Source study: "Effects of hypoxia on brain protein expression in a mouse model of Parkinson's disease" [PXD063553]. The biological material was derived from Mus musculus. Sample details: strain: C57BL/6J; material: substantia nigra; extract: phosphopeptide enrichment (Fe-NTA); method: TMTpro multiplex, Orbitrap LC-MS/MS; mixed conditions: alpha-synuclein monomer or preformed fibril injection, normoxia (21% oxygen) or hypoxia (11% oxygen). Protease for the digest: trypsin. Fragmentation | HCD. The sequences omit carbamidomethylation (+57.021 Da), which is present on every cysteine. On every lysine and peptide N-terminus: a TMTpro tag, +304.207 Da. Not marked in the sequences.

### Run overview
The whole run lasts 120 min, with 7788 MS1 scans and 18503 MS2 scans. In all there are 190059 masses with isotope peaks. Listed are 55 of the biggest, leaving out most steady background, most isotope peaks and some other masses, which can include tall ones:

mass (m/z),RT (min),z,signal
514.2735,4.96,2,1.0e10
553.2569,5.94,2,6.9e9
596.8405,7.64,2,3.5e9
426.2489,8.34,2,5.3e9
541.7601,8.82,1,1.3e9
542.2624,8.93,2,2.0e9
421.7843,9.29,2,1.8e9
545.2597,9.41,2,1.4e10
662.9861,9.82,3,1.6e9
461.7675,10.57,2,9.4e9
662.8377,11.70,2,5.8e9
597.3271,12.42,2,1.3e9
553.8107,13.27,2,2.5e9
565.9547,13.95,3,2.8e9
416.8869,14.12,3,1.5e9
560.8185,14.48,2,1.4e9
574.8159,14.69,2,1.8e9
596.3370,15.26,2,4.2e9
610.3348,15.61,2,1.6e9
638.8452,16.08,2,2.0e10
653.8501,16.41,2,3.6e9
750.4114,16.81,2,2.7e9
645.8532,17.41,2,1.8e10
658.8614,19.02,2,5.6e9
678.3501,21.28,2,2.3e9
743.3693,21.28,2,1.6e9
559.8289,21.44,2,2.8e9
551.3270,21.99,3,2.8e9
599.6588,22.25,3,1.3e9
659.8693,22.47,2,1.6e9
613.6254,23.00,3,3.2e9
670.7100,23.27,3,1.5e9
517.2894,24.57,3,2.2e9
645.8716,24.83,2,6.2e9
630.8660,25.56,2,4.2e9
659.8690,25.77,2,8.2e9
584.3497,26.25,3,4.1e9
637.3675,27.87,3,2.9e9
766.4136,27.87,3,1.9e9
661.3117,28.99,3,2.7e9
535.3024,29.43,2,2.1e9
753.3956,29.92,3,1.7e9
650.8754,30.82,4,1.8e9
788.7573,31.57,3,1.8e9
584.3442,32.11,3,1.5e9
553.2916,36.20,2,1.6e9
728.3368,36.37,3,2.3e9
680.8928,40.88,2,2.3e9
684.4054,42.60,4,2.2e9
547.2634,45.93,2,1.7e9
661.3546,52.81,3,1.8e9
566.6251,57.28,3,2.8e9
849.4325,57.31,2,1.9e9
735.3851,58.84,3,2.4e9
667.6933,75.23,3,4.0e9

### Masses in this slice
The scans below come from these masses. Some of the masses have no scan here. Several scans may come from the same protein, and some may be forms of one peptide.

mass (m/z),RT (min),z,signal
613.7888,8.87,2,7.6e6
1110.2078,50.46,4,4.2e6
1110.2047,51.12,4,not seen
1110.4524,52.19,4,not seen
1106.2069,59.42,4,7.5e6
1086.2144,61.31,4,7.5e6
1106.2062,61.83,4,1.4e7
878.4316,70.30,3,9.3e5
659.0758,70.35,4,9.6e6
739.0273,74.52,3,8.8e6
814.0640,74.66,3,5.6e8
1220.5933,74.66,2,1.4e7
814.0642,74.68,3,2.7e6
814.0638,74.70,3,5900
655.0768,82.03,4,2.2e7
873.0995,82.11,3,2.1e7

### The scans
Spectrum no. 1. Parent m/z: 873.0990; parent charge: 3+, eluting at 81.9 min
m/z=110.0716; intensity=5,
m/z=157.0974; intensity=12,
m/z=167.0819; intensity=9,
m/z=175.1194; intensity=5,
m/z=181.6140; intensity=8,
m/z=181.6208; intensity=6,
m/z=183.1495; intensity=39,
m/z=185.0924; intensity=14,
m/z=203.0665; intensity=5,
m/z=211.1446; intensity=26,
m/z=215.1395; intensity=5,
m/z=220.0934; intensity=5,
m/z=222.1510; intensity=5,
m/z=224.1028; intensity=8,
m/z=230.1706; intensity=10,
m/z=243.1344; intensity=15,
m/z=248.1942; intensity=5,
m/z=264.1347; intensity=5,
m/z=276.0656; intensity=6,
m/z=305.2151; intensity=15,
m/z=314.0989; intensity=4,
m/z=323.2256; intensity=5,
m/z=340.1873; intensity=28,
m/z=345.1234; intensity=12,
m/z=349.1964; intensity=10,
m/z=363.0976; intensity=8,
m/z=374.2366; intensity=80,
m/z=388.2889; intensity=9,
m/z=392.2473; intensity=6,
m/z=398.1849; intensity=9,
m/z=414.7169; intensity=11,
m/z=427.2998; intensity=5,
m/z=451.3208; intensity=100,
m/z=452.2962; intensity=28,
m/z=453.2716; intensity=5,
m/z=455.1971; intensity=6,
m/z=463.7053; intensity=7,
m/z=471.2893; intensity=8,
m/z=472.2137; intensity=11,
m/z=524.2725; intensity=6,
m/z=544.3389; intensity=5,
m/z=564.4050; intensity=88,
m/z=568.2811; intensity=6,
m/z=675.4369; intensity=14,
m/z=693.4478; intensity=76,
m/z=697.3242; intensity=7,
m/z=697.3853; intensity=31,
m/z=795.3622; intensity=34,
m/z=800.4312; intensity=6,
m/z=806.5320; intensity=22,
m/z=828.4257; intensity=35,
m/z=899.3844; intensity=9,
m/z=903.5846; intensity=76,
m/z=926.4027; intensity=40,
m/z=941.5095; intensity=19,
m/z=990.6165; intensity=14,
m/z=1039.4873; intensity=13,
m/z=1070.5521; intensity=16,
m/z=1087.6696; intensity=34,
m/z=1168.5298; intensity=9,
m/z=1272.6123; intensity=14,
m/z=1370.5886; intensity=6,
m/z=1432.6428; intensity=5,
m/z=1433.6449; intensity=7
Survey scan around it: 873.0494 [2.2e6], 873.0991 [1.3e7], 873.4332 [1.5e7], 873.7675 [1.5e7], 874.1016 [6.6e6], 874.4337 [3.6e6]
Sequences that fit:
1. S[Phospho]PPEMLESDCPSPLELK | 99%
Annotation:
internal-PS-CO 157.0974
internal-PS-H2O 167.0819
internal-PL-CO 183.1495
internal-PS 185.0924
internal-SD 203.0665
internal-PL 211.1446
internal-LE-CO 215.1395
internal-LE 243.1344
internal-DC 276.0656
whole tag 305.2151
internal-PLE 340.1873
internal-CPS 345.1234
internal-SDC 363.0976
y1 451.3208
y5++ 452.2962
internal-PLEL 453.2716
internal-PPEM 455.1971
b2-H3PO4 471.2893
b1 472.2137
internal-PSPLE 524.2725
y7++ 544.3389
y2 564.4050
internal-PPEML 568.2811
y3-H2O 675.4369
y3 693.4478
internal-PPEMLE 697.3242
b4-H3PO4 697.3853
b4 795.3622
y4 806.5320
b5-H3PO4 828.4257
y5 903.5846
b5 926.4027
b6-H3PO4 941.5095
y6 990.6165
b6 1039.4873
b7-H3PO4 1070.5521
y7 1087.6696
b7 1168.5298
b9-H3PO4 1272.6123
b9 1370.5886
b10-H3PO4 1432.6428
b10-H3PO4 M+1 1433.6449

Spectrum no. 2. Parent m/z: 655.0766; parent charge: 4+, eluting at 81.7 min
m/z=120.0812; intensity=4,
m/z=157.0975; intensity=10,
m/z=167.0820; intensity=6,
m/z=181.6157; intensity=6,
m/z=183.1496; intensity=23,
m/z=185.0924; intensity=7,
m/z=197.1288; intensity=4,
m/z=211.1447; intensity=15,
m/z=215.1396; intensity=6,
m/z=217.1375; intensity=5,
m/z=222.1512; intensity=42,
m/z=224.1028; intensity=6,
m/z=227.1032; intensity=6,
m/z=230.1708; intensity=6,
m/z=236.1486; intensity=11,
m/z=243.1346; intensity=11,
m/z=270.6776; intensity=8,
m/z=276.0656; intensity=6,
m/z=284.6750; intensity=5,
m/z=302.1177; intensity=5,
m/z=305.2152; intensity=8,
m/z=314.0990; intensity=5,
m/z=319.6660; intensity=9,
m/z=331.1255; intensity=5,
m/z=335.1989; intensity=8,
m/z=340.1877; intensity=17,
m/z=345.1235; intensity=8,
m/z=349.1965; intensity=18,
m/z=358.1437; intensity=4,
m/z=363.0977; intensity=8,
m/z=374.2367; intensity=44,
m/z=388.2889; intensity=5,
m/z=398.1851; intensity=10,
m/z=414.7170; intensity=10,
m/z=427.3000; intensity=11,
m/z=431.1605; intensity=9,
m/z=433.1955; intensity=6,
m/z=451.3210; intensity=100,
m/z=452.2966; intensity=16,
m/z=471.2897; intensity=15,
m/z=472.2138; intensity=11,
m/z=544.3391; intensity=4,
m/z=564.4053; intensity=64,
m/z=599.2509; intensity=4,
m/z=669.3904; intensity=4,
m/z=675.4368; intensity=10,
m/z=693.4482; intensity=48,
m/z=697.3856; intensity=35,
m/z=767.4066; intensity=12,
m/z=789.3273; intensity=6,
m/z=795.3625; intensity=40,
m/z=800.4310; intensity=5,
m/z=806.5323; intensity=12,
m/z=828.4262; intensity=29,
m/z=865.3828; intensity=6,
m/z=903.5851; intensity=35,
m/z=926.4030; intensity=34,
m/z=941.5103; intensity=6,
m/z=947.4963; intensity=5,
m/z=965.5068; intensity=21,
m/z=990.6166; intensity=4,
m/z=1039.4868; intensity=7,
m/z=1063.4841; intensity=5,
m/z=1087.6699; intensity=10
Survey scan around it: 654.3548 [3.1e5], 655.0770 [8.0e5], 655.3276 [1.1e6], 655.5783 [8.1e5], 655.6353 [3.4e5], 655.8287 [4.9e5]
Same neutral mass as scan 1, in a different charge state and at about the same time. Recurring here: scan 1's y2, y3, y4, y5, y5++, y6, y7 and y7++.
Sequences that fit:
1. S[Phospho]PPEMLESDCPSPLELK | 99%
Annotation:
internal-PS-CO 157.0975
internal-PS-H2O 167.0820
internal-PL-CO 183.1496
internal-PS 185.0924
internal-PL 211.1447
internal-LE-CO 215.1396
internal-PE 227.1032
internal-LE 243.1346
internal-DC 276.0656
whole tag 305.2152
internal-PLE 340.1877
internal-CPS 345.1235
internal-PEM 358.1437
internal-SDC 363.0977
y1 451.3210
y5++ 452.2966
b2-H3PO4 471.2897
b1 472.2138
y7++ 544.3391
y2 564.4053
y3-H2O 675.4368
y3 693.4482
b4-H3PO4 697.3856
b4 795.3625
y4 806.5323
b5-H3PO4 828.4262
y5 903.5851
b5 926.4030
b6-H3PO4 941.5103
y6 990.6166
b6 1039.4868
y7 1087.6699

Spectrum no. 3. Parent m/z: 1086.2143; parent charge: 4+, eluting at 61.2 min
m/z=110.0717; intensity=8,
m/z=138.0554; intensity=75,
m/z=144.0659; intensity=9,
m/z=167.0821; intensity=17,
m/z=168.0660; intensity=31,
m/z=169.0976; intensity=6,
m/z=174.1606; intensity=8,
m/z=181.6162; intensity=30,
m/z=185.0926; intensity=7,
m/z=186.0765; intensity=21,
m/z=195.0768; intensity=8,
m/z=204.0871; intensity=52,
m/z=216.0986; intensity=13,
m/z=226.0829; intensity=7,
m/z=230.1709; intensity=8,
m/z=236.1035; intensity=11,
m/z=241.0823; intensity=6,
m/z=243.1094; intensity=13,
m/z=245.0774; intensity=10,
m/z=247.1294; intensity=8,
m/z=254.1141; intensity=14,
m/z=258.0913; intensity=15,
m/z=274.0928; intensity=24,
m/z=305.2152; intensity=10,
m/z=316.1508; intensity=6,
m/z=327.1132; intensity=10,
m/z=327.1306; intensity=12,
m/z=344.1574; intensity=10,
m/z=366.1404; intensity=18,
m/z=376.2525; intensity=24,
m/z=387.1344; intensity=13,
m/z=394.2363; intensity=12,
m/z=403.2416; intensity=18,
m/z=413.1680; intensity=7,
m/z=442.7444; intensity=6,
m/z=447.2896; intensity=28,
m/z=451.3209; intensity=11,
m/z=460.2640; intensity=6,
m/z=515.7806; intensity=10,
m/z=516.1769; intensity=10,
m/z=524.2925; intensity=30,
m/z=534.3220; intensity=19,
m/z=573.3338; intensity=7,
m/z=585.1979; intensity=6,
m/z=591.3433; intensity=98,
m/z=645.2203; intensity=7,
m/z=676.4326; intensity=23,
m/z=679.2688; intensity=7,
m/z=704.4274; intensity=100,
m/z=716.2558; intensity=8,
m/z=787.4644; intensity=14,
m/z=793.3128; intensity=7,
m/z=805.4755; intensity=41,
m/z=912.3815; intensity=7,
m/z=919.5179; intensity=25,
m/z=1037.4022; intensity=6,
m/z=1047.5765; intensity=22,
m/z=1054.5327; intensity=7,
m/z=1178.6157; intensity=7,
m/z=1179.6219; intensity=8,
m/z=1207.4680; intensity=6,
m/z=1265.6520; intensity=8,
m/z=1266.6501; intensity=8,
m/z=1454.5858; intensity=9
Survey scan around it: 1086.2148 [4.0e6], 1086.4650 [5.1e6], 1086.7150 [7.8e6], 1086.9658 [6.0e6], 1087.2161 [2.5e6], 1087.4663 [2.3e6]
Sequences that fit:
1. AASGITNQMSIDELS[Phospho]PCEEEAPSSPAEDEHNQN[Deamidated]GNLD | 60%
2. AASGITNQMSIDELS[Phospho]PCEEEAPSSPAEDEHN[Deamidated]QNGNLD | 10%
3. AASGITNQMSIDELS[Phospho]PCEEEAPSSPAEDEHNQNGN[Deamidated]LD | 10%
Annotation for the leading candidate:
imm(H) 110.0717
internal-ASG 216.0986
y2 247.1294
whole tag 305.2152
internal-SID 316.1508
internal-TNQ 344.1574
b1 376.2525
internal-PCE 387.1344
internal-PAED 413.1680
b2 447.2896
internal-PCEE 516.1769
b3 534.3220
b4-H2O 573.3338
b4 591.3433
internal-PCEEE 645.2203
a5 676.4326
internal-PAEDEH 679.2688
b5 704.4274
internal-PCEEEA 716.2558
b6-H2O 787.4644
b6 805.4755
y8 912.3815
b7 919.5179
b8 1047.5765
b9 1178.6157
b9 M+1 1179.6219
b10 1265.6520
b10 M+1 1266.6501

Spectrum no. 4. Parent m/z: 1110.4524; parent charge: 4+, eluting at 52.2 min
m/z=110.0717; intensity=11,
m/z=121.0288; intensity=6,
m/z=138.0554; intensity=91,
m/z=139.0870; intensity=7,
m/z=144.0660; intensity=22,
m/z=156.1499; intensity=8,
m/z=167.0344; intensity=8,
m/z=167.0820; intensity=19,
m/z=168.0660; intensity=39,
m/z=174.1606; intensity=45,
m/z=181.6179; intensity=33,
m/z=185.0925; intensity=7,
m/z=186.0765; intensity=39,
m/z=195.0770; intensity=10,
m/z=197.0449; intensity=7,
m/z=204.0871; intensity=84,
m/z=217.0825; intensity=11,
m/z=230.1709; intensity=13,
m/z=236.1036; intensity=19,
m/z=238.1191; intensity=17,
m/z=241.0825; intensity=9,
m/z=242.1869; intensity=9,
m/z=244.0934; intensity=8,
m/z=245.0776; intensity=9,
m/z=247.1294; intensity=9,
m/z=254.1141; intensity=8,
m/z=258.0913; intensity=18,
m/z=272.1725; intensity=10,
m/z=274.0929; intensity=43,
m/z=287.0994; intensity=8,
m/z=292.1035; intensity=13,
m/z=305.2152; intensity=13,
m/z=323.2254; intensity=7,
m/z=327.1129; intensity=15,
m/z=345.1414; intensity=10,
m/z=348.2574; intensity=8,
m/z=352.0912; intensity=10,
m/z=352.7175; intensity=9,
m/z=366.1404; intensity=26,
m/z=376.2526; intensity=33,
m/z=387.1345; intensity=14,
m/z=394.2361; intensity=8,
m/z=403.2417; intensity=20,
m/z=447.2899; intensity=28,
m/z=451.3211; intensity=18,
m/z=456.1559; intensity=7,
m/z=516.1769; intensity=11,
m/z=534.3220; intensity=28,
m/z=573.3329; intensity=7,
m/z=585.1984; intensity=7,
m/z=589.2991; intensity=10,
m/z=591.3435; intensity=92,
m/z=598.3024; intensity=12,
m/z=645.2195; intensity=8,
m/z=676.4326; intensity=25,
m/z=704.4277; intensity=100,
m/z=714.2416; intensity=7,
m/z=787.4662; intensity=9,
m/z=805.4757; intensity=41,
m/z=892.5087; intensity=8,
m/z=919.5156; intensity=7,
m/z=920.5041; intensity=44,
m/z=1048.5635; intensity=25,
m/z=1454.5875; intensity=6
Sequences that fit:
1. AASGITN[Deamidated]QM[Oxidation]S[Phospho]IDELS[Phospho]PCEEEAPSSPAEDEHNQNGNLD as its M+1 isotope | 85%
Annotation:
imm(H) 110.0717
y2 247.1294
whole tag 305.2152
internal-TN[Deamidated]Q 345.1414
a1 348.2574
b1 376.2526
internal-PCE 387.1345
b2 447.2899
internal-PCEE 516.1769
b3 534.3220
b4-H2O 573.3329
b4 591.3435
internal-PCEEE 645.2195
a5 676.4326
b5 704.4277
b6-H2O 787.4662
b6 805.4757
a7 892.5087
b7 920.5041
b8 1048.5635

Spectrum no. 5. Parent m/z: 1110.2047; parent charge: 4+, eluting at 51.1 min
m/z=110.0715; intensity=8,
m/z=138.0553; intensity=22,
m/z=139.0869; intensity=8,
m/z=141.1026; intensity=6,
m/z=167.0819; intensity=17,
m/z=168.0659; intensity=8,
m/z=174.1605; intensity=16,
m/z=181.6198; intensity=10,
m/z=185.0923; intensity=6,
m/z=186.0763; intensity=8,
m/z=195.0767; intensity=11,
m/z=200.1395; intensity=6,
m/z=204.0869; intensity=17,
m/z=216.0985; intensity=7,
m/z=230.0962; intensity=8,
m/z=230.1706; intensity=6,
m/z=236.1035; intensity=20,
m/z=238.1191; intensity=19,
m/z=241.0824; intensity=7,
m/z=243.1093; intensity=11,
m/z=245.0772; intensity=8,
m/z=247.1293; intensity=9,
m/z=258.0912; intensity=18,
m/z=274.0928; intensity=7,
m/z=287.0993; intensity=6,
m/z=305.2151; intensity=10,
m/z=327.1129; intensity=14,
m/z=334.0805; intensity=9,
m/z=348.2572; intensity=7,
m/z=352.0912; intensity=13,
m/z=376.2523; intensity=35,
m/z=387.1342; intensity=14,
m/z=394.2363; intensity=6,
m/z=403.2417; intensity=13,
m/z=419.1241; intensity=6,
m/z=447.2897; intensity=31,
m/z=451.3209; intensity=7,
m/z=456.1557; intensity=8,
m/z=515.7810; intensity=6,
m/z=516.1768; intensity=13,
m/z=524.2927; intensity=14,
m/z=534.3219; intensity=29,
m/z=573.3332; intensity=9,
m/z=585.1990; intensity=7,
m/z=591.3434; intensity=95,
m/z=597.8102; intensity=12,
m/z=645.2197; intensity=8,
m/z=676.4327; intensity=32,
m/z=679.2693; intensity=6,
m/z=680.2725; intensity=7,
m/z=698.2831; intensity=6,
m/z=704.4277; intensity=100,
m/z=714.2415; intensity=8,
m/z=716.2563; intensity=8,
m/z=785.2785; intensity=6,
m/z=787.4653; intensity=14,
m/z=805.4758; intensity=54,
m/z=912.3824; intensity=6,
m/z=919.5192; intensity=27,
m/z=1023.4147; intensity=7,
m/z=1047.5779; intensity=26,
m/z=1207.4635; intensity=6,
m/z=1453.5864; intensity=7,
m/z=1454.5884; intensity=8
Sequences that fit:
1. AASGITNQM[Oxidation]SIDELS[Phospho]PCEEEAPS[Phospho]SPAEDEHNQN[Deamidated]GNLD | 60%
2. AASGITNQM[Oxidation]SIDELS[Phospho]PCEEEAPS[Phospho]SPAEDEHN[Deamidated]QNGNLD | 10%
3. AASGITNQM[Oxidation]SIDELS[Phospho]PCEEEAPS[Phospho]SPAEDEHNQNGN[Deamidated]LD | 10%
Annotation for the leading candidate:
imm(H) 110.0715
internal-SP-H2O 167.0819
internal-SP 185.0923
internal-TN 216.0985
internal-PC-CO 230.0962
internal-NQ 243.1093
internal-DE 245.0772
y2 247.1293
internal-PC 258.0912
internal-N[Deamidated]GN 287.0993
whole tag 305.2151
internal-PS[Phospho]S-H2O 334.0805
a1 348.2572
internal-PS[Phospho]S 352.0912
b1 376.2523
internal-PCE 387.1342
internal-CEE 419.1241
b2 447.2897
internal-PCEE 516.1768
b3 534.3219
b4-H2O 573.3332
b4 591.3434
internal-PCEEE 645.2197
a5 676.4327
internal-PAEDEH 679.2693
b5 704.4277
internal-PCEEEA 716.2563
b6-H2O 787.4653
b6 805.4758
y8 912.3824
b7 919.5192
y9-H2O 1023.4147
b8 1047.5779
y13 1453.5864
y13 M+1 1454.5884

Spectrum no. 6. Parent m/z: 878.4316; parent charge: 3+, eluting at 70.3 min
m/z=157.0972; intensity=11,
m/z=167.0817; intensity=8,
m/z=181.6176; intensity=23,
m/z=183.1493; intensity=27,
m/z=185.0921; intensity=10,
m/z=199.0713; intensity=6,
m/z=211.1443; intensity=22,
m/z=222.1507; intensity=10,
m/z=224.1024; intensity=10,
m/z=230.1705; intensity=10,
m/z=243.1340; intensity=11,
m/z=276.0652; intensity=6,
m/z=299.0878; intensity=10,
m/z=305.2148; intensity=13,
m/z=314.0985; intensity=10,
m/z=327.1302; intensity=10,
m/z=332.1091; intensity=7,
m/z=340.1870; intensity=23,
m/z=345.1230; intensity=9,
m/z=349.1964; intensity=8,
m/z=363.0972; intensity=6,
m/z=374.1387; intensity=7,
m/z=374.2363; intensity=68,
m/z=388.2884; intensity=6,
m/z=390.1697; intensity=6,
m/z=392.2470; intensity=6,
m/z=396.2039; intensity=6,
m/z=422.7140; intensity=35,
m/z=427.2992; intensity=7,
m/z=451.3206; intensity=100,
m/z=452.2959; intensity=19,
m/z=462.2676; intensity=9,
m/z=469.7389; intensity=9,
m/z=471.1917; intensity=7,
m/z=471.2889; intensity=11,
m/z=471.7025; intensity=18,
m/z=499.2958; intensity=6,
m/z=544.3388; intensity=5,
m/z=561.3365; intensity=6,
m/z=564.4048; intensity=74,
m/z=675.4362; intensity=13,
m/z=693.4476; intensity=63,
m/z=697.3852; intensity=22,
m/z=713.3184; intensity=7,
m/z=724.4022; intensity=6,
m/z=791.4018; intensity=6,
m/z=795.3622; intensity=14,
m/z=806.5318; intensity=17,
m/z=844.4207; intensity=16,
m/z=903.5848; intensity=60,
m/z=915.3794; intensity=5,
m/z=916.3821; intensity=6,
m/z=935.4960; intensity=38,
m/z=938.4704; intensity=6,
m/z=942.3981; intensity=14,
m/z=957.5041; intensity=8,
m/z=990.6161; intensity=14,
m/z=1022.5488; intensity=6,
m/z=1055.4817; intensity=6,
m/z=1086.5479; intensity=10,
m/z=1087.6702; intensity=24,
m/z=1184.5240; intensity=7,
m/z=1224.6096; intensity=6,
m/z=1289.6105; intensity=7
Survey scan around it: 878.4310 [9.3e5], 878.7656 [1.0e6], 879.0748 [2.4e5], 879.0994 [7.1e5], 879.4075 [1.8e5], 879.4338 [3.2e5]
Compared with scan 2, the neutral mass is about 16.00 Da heavier. Shared peaks include that scan's y2, y3, y4, y5, y5++, y6, y7 and y7++. Moved by the same mass: scan 2's b5 to 942.3981, b6 to 1055.4817.
Sequences that fit:
1. S[Phospho]PPEM[Oxidation]LESDCPSPLELK | 99%
Annotation:
internal-PS-CO 157.0972
internal-PS-H2O 167.0817
internal-PL-CO 183.1493
internal-PS 185.0921
internal-PL 211.1443
internal-LE 243.1340
internal-DC 276.0652
whole tag 305.2148
internal-ESD-H2O 314.0985
internal-ESD 332.1091
internal-PLE 340.1870
internal-CPS 345.1230
internal-SDC 363.0972
internal-PEM[Oxidation] 374.1387
internal-EM[Oxidation]L 390.1697
y1 451.3206
y5++ 452.2959
internal-PPEM[Oxidation] 471.1917
b2-H3PO4 471.2889
y7++ 544.3388
y2 564.4048
y3-H2O 675.4362
y3 693.4476
b4-H3PO4 697.3852
internal-PPEM[Oxidation]LE 713.3184
b4 795.3622
y4 806.5318
b5-H3PO4 844.4207
y5 903.5848
b5 942.3981
b6-H3PO4 957.5041
y6 990.6161
b6 1055.4817
b7-H3PO4 1086.5479
y7 1087.6702
b7 1184.5240

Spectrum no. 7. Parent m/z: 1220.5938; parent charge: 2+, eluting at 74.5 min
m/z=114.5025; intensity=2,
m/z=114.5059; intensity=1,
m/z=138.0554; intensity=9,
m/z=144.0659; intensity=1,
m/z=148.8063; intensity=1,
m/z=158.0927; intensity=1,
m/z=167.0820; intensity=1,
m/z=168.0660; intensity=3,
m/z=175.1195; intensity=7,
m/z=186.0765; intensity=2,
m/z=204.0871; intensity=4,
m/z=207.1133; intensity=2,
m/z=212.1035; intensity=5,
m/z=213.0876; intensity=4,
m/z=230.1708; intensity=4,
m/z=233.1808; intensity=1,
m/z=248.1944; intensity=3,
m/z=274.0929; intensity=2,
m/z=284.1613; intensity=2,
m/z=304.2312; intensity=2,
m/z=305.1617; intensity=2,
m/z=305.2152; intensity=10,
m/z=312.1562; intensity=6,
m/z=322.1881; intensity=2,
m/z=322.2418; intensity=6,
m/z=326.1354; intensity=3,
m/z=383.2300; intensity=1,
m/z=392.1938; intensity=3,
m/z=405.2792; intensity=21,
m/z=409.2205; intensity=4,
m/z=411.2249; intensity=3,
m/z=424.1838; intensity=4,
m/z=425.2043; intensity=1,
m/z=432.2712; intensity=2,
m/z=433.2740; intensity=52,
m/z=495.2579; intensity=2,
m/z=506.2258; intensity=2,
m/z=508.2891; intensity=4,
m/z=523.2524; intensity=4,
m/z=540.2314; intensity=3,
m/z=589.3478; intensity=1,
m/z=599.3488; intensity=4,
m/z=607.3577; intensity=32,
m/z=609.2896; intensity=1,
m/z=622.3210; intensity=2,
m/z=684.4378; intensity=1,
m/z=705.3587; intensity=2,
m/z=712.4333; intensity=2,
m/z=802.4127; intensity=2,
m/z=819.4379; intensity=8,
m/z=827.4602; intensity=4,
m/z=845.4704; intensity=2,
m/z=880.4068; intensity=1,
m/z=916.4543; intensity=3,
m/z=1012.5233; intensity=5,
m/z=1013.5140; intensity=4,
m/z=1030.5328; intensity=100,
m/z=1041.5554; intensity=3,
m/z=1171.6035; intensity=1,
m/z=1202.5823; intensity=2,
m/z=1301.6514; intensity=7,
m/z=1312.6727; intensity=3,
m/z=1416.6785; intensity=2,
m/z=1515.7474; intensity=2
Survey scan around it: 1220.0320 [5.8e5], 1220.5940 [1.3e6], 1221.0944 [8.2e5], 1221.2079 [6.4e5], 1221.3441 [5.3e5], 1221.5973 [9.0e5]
Sequences that fit:
1. QPS[Phospho]LDVDVGDPNPDVVSFR | 99%
Annotation:
y1-NH3 158.0927
y1 175.1195
internal-PN 212.1035
internal-DP 213.0876
y2-NH3 305.1617
whole tag 305.2152
internal-PDV 312.1562
y2 322.1881
y3-NH3 392.1938
a1 405.2792
y3 409.2205
internal-PDVV 411.2249
internal-DPNP 424.1838
b1 433.2740
y4 508.2891
internal-PNPDV 523.2524
y5-H2O 589.3478
b3-H3PO4 599.3488
y5 607.3577
internal-PNPDVV 622.3210
y6-NH3 705.3587
b4-H3PO4 712.4333
y7-NH3 802.4127
y7 819.4379
b5-H3PO4 827.4602
y8-NH3 916.4543
y9-H2O 1012.5233
y9-NH3 1013.5140
y9 1030.5328
b7-H3PO4 1041.5554
precursor-H3PO4++ 1171.6035
y11 1202.5823
y12 1301.6514
b10-H3PO4 1312.6727
y13 1416.6785
y14 1515.7474

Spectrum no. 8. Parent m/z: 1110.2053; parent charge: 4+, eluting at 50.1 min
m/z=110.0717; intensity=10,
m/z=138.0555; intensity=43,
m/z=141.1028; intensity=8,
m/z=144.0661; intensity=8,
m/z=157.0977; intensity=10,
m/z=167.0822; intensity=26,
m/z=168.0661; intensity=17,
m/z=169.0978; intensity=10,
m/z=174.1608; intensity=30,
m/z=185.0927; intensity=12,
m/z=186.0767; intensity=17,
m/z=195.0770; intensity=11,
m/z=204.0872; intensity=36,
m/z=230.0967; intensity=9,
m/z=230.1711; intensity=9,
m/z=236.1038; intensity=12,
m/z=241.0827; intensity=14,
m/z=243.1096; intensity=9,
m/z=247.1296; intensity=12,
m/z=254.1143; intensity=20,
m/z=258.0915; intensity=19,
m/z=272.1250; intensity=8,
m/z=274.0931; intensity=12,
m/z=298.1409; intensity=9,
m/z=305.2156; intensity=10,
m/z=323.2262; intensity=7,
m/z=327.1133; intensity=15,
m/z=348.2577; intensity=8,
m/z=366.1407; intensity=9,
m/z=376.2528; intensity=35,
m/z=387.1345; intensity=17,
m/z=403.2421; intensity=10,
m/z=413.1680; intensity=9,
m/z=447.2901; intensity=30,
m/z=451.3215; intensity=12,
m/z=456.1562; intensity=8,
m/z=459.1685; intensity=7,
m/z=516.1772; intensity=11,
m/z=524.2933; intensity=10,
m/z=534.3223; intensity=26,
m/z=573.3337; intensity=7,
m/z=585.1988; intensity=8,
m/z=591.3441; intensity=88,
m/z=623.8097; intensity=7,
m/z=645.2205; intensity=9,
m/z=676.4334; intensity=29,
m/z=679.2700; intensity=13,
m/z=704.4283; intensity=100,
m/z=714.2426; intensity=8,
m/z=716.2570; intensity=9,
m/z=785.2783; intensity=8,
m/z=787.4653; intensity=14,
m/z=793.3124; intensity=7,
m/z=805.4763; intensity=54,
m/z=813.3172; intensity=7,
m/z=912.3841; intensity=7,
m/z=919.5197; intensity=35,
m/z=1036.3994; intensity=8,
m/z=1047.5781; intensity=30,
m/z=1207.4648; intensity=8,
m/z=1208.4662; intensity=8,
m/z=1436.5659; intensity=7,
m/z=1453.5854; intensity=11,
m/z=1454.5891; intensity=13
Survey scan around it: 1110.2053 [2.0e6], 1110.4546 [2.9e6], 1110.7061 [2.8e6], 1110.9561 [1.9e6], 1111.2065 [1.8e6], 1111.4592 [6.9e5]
Sequences that fit:
1. AASGITNQM[Oxidation]S[Phospho]IDELS[Phospho]PCEEEAPSSPAEDEHNQN[Deamidated]GNLD | 60%
2. AASGITNQM[Oxidation]S[Phospho]IDELS[Phospho]PCEEEAPSSPAEDEHN[Deamidated]QNGNLD | 10%
3. AASGITNQM[Oxidation]S[Phospho]IDELS[Phospho]PCEEEAPSSPAEDEHNQNGN[Deamidated]LD | 10%
Annotation for the leading candidate:
imm(H) 110.0717
internal-AP-CO 141.1028
internal-PS-CO 157.0977
internal-PS-H2O 167.0822
internal-AP 169.0978
internal-PS 185.0927
internal-PC-CO 230.0967
internal-NQ 243.1096
y2 247.1296
internal-PSS-H2O 254.1143
internal-PC 258.0915
internal-PSS 272.1250
internal-EAP 298.1409
whole tag 305.2156
a1 348.2577
b1 376.2528
internal-PCE 387.1345
internal-PAED 413.1680
b2 447.2901
internal-PCEE 516.1772
b3 534.3223
b4-H2O 573.3337
b4 591.3441
internal-PCEEE 645.2205
a5 676.4334
internal-PAEDEH 679.2700
b5 704.4283
internal-PCEEEA 716.2570
b6-H2O 787.4653
b6 805.4763
y8 912.3841
b7 919.5197
b8 1047.5781
y13-NH3 1436.5659
y13 1453.5854
y13 M+1 1454.5891

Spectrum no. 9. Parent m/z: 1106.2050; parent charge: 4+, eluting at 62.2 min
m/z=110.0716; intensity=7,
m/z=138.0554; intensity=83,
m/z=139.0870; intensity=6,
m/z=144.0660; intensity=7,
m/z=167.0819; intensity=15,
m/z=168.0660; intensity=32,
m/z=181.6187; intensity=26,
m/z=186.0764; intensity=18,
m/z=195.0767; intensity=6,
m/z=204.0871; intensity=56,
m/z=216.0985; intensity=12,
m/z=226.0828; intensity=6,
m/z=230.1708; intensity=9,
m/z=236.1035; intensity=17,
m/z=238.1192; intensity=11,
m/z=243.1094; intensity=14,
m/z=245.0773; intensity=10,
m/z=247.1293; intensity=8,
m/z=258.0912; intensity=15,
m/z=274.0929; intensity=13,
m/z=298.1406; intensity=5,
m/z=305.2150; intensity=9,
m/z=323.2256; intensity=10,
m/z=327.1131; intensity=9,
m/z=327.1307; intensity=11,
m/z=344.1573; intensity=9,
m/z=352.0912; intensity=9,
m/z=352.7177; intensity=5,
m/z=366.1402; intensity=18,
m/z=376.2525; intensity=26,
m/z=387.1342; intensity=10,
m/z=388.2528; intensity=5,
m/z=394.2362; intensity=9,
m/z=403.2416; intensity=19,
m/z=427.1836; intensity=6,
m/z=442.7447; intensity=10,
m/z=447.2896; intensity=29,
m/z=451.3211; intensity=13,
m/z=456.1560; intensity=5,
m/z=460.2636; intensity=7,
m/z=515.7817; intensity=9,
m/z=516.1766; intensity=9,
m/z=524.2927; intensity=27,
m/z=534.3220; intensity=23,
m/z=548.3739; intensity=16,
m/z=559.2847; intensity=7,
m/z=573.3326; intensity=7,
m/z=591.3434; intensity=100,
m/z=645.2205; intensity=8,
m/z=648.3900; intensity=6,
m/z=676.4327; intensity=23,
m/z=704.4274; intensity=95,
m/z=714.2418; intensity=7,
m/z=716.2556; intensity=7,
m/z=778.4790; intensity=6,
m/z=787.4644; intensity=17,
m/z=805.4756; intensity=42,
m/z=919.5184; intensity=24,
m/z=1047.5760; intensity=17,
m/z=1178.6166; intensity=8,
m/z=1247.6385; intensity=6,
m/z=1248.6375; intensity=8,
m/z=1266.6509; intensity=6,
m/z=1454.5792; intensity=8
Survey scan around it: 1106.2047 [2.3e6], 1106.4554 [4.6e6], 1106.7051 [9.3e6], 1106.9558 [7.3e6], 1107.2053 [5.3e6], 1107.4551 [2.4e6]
Sequences that fit:
1. AASGITNQMSIDELS[Phospho]PCEEEAPS[Phospho]SPAEDEHNQN[Deamidated]GNLD | 60%
2. AASGITNQMSIDELS[Phospho]PCEEEAPS[Phospho]SPAEDEHN[Deamidated]QNGNLD | 10%
3. AASGITNQMSIDELS[Phospho]PCEEEAPS[Phospho]SPAEDEHNQNGN[Deamidated]LD | 10%
Annotation for the leading candidate:
imm(H) 110.0716
internal-ASG 216.0985
y2 247.1293
internal-EAP 298.1406
whole tag 305.2150
internal-TNQ 344.1573
internal-PS[Phospho]S 352.0912
b1 376.2525
internal-PCE 387.1342
internal-EEAP 427.1836
b2 447.2896
internal-PCEE 516.1766
b3 534.3220
b4-H2O 573.3326
b4 591.3434
internal-PCEEE 645.2205
a5 676.4327
b5 704.4274
internal-PCEEEA 716.2556
b6-H2O 787.4644
b6 805.4756
b7 919.5184
b8 1047.5760
b9 1178.6166
b10-H2O 1247.6385
b10-H2O M+1 1248.6375

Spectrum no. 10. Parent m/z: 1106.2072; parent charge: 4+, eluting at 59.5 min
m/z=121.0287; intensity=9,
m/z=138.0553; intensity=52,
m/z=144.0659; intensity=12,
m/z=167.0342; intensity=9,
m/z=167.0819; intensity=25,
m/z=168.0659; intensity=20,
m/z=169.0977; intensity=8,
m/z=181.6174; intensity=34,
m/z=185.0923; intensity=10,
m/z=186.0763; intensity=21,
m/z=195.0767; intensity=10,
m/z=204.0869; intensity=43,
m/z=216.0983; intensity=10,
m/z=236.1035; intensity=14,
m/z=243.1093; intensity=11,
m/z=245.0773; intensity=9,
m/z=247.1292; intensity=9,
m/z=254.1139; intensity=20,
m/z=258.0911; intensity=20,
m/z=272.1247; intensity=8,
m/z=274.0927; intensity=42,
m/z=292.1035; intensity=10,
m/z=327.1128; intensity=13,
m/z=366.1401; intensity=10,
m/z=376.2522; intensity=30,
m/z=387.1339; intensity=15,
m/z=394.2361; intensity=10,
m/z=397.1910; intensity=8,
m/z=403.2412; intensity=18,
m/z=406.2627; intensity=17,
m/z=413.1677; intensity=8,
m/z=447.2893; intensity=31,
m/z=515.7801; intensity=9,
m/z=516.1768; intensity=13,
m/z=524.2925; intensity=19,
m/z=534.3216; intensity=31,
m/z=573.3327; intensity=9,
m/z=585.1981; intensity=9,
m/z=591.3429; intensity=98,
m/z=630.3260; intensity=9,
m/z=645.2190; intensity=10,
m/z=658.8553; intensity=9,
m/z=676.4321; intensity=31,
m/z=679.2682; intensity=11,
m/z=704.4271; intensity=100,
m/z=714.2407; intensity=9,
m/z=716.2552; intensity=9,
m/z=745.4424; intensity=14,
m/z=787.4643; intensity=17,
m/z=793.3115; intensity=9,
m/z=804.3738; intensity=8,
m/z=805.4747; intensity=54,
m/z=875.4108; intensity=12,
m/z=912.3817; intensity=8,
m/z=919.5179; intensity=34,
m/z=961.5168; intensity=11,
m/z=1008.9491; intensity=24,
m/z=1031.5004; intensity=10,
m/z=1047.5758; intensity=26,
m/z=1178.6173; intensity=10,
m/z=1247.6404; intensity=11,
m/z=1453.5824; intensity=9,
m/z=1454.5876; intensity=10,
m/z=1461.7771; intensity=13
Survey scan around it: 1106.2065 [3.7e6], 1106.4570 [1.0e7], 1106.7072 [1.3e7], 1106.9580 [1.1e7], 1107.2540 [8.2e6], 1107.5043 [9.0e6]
Sequences that fit:
1. AASGITNQMS[Phospho]IDELS[Phospho]PCEEEAPSSPAEDEHNQN[Deamidated]GNLD | 60%
2. AASGITNQMS[Phospho]IDELS[Phospho]PCEEEAPSSPAEDEHN[Deamidated]QNGNLD | 10%
3. AASGITNQMS[Phospho]IDELS[Phospho]PCEEEAPSSPAEDEHNQNGN[Deamidated]LD | 10%
Annotation for the leading candidate:
internal-ASG 216.0983
y2 247.1292
internal-PSS-H2O 254.1139
internal-PSS 272.1247
b1 376.2522
internal-PCE 387.1339
internal-PAED 413.1677
b2 447.2893
internal-PCEE 516.1768
b3 534.3216
b4-H2O 573.3327
b4 591.3429
internal-PCEEE 645.2190
a5 676.4321
internal-PAEDEH 679.2682
b5 704.4271
internal-PCEEEA 716.2552
b6-H2O 787.4643
b6 805.4747
y8 912.3817
b7 919.5179
b8 1047.5758
b9 1178.6173
b10-H3PO4 1247.6404
y13 1453.5824
y13 M+1 1454.5876

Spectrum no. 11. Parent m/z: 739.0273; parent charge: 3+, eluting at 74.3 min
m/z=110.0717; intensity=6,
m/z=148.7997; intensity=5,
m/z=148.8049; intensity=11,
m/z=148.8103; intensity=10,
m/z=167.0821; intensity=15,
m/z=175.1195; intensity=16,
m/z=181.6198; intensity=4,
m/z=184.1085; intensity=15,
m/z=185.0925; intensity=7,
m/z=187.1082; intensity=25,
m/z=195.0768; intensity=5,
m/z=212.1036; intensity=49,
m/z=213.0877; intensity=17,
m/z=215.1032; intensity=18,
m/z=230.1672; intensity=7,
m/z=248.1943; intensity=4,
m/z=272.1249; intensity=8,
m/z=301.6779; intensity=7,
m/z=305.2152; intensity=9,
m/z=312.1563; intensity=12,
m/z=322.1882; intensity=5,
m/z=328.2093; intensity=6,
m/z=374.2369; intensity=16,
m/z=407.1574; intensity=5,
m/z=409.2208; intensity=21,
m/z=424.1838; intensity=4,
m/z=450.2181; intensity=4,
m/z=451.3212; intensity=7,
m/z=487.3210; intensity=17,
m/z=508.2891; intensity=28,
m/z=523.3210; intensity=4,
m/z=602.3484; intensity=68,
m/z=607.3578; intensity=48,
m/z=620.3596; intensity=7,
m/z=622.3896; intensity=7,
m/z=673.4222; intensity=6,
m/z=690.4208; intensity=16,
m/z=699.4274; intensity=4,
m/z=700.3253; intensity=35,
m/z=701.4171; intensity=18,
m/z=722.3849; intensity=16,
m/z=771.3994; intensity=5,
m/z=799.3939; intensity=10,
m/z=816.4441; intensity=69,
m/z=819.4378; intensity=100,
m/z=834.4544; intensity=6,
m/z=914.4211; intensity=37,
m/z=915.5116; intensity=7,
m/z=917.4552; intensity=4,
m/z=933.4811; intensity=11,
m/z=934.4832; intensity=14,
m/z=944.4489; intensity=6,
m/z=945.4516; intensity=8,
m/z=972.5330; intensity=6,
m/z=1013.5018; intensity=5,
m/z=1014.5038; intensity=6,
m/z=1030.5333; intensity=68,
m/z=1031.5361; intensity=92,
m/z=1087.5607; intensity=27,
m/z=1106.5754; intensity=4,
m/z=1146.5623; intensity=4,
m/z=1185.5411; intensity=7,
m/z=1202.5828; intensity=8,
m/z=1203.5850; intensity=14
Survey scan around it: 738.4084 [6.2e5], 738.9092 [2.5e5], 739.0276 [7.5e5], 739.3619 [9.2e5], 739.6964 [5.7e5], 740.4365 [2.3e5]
Against scan 7, the neutral mass is about 225.11 Da lighter. Recurring here: scan 7's y1, y2, y3, y4, y5, y7, y9 and y11.
Sequences that fit:
1. S[Phospho]LDVDVGDPNPDVVSFR | 99%
Annotation:
y1 175.1195
internal-PN-CO 184.1085
internal-DP-CO 185.0925
internal-VS 187.1082
internal-PN 212.1036
internal-DP 213.0877
internal-DV 215.1032
internal-DVG 272.1249
whole tag 305.2152
internal-PDV 312.1563
y2 322.1882
y3 409.2208
internal-DPNP 424.1838
b2-H3PO4 487.3210
y4 508.2891
b3-H3PO4 602.3484
y5 607.3578
b3 700.3253
b4-H3PO4 701.4171
y6 722.3849
a4 771.3994
b4 799.3939
b5-H3PO4 816.4441
y7 819.4378
b5 914.4211
b6-H3PO4 915.5116
y8 933.4811
b7-H3PO4 972.5330
y9 1030.5333
b8-H3PO4 1087.5607
b8 1185.5411
y11 1202.5828

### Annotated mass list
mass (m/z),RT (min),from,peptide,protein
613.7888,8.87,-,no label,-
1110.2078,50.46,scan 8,AASGITNQM[Oxidation]S[Phospho]IDELS[Phospho]PCEEEAPSSPAEDEHNQN[Deamidated]GNLD (uncertain),Pde1b
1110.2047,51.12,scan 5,AASGITNQM[Oxidation]SIDELS[Phospho]PCEEEAPS[Phospho]SPAEDEHNQN[Deamidated]GNLD (uncertain),Pde1b
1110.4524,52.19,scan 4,AASGITN[Deamidated]QM[Oxidation]S[Phospho]IDELS[Phospho]PCEEEAPSSPAEDEHNQNGNLD as its M+1 isotope,Pde1b
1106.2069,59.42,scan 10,AASGITNQMS[Phospho]IDELS[Phospho]PCEEEAPSSPAEDEHNQN[Deamidated]GNLD (uncertain),Pde1b
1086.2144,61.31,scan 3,AASGITNQMSIDELS[Phospho]PCEEEAPSSPAEDEHNQN[Deamidated]GNLD (uncertain),Pde1b
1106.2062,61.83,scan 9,AASGITNQMSIDELS[Phospho]PCEEEAPS[Phospho]SPAEDEHNQN[Deamidated]GNLD (uncertain),"Pde1b, if the peptide is right"
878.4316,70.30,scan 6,S[Phospho]PPEM[Oxidation]LESDCPSPLELK,Pde1b
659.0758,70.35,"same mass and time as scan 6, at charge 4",S[Phospho]PPEM[Oxidation]LESDCPSPLELK,Pde1b
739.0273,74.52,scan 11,S[Phospho]LDVDVGDPNPDVVSFR,Pde1b
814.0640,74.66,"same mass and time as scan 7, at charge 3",QPS[Phospho]LDVDVGDPNPDVVSFR,Pde1b
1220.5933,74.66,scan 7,QPS[Phospho]LDVDVGDPNPDVVSFR,Pde1b
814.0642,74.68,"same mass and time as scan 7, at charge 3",QPS[Phospho]LDVDVGDPNPDVVSFR,Pde1b
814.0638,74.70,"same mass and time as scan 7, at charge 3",QPS[Phospho]LDVDVGDPNPDVVSFR,Pde1b
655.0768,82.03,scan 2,S[Phospho]PPEMLESDCPSPLELK,Pde1b
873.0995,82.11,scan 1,S[Phospho]PPEMLESDCPSPLELK,Pde1b

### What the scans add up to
- Scans 1, 2, 3, 4, 5, 6, 7, 8, 10 and 11: 4 peptides of Dual specificity calcium/calmodulin-dependent 3',5'-cyclic nucleotide phosphodiesterase 1B (Pde1b, Q01065). These scans cover residues 7-23, 463-481 and 499-535 of its 535 residues. Scan 9 may belong here too.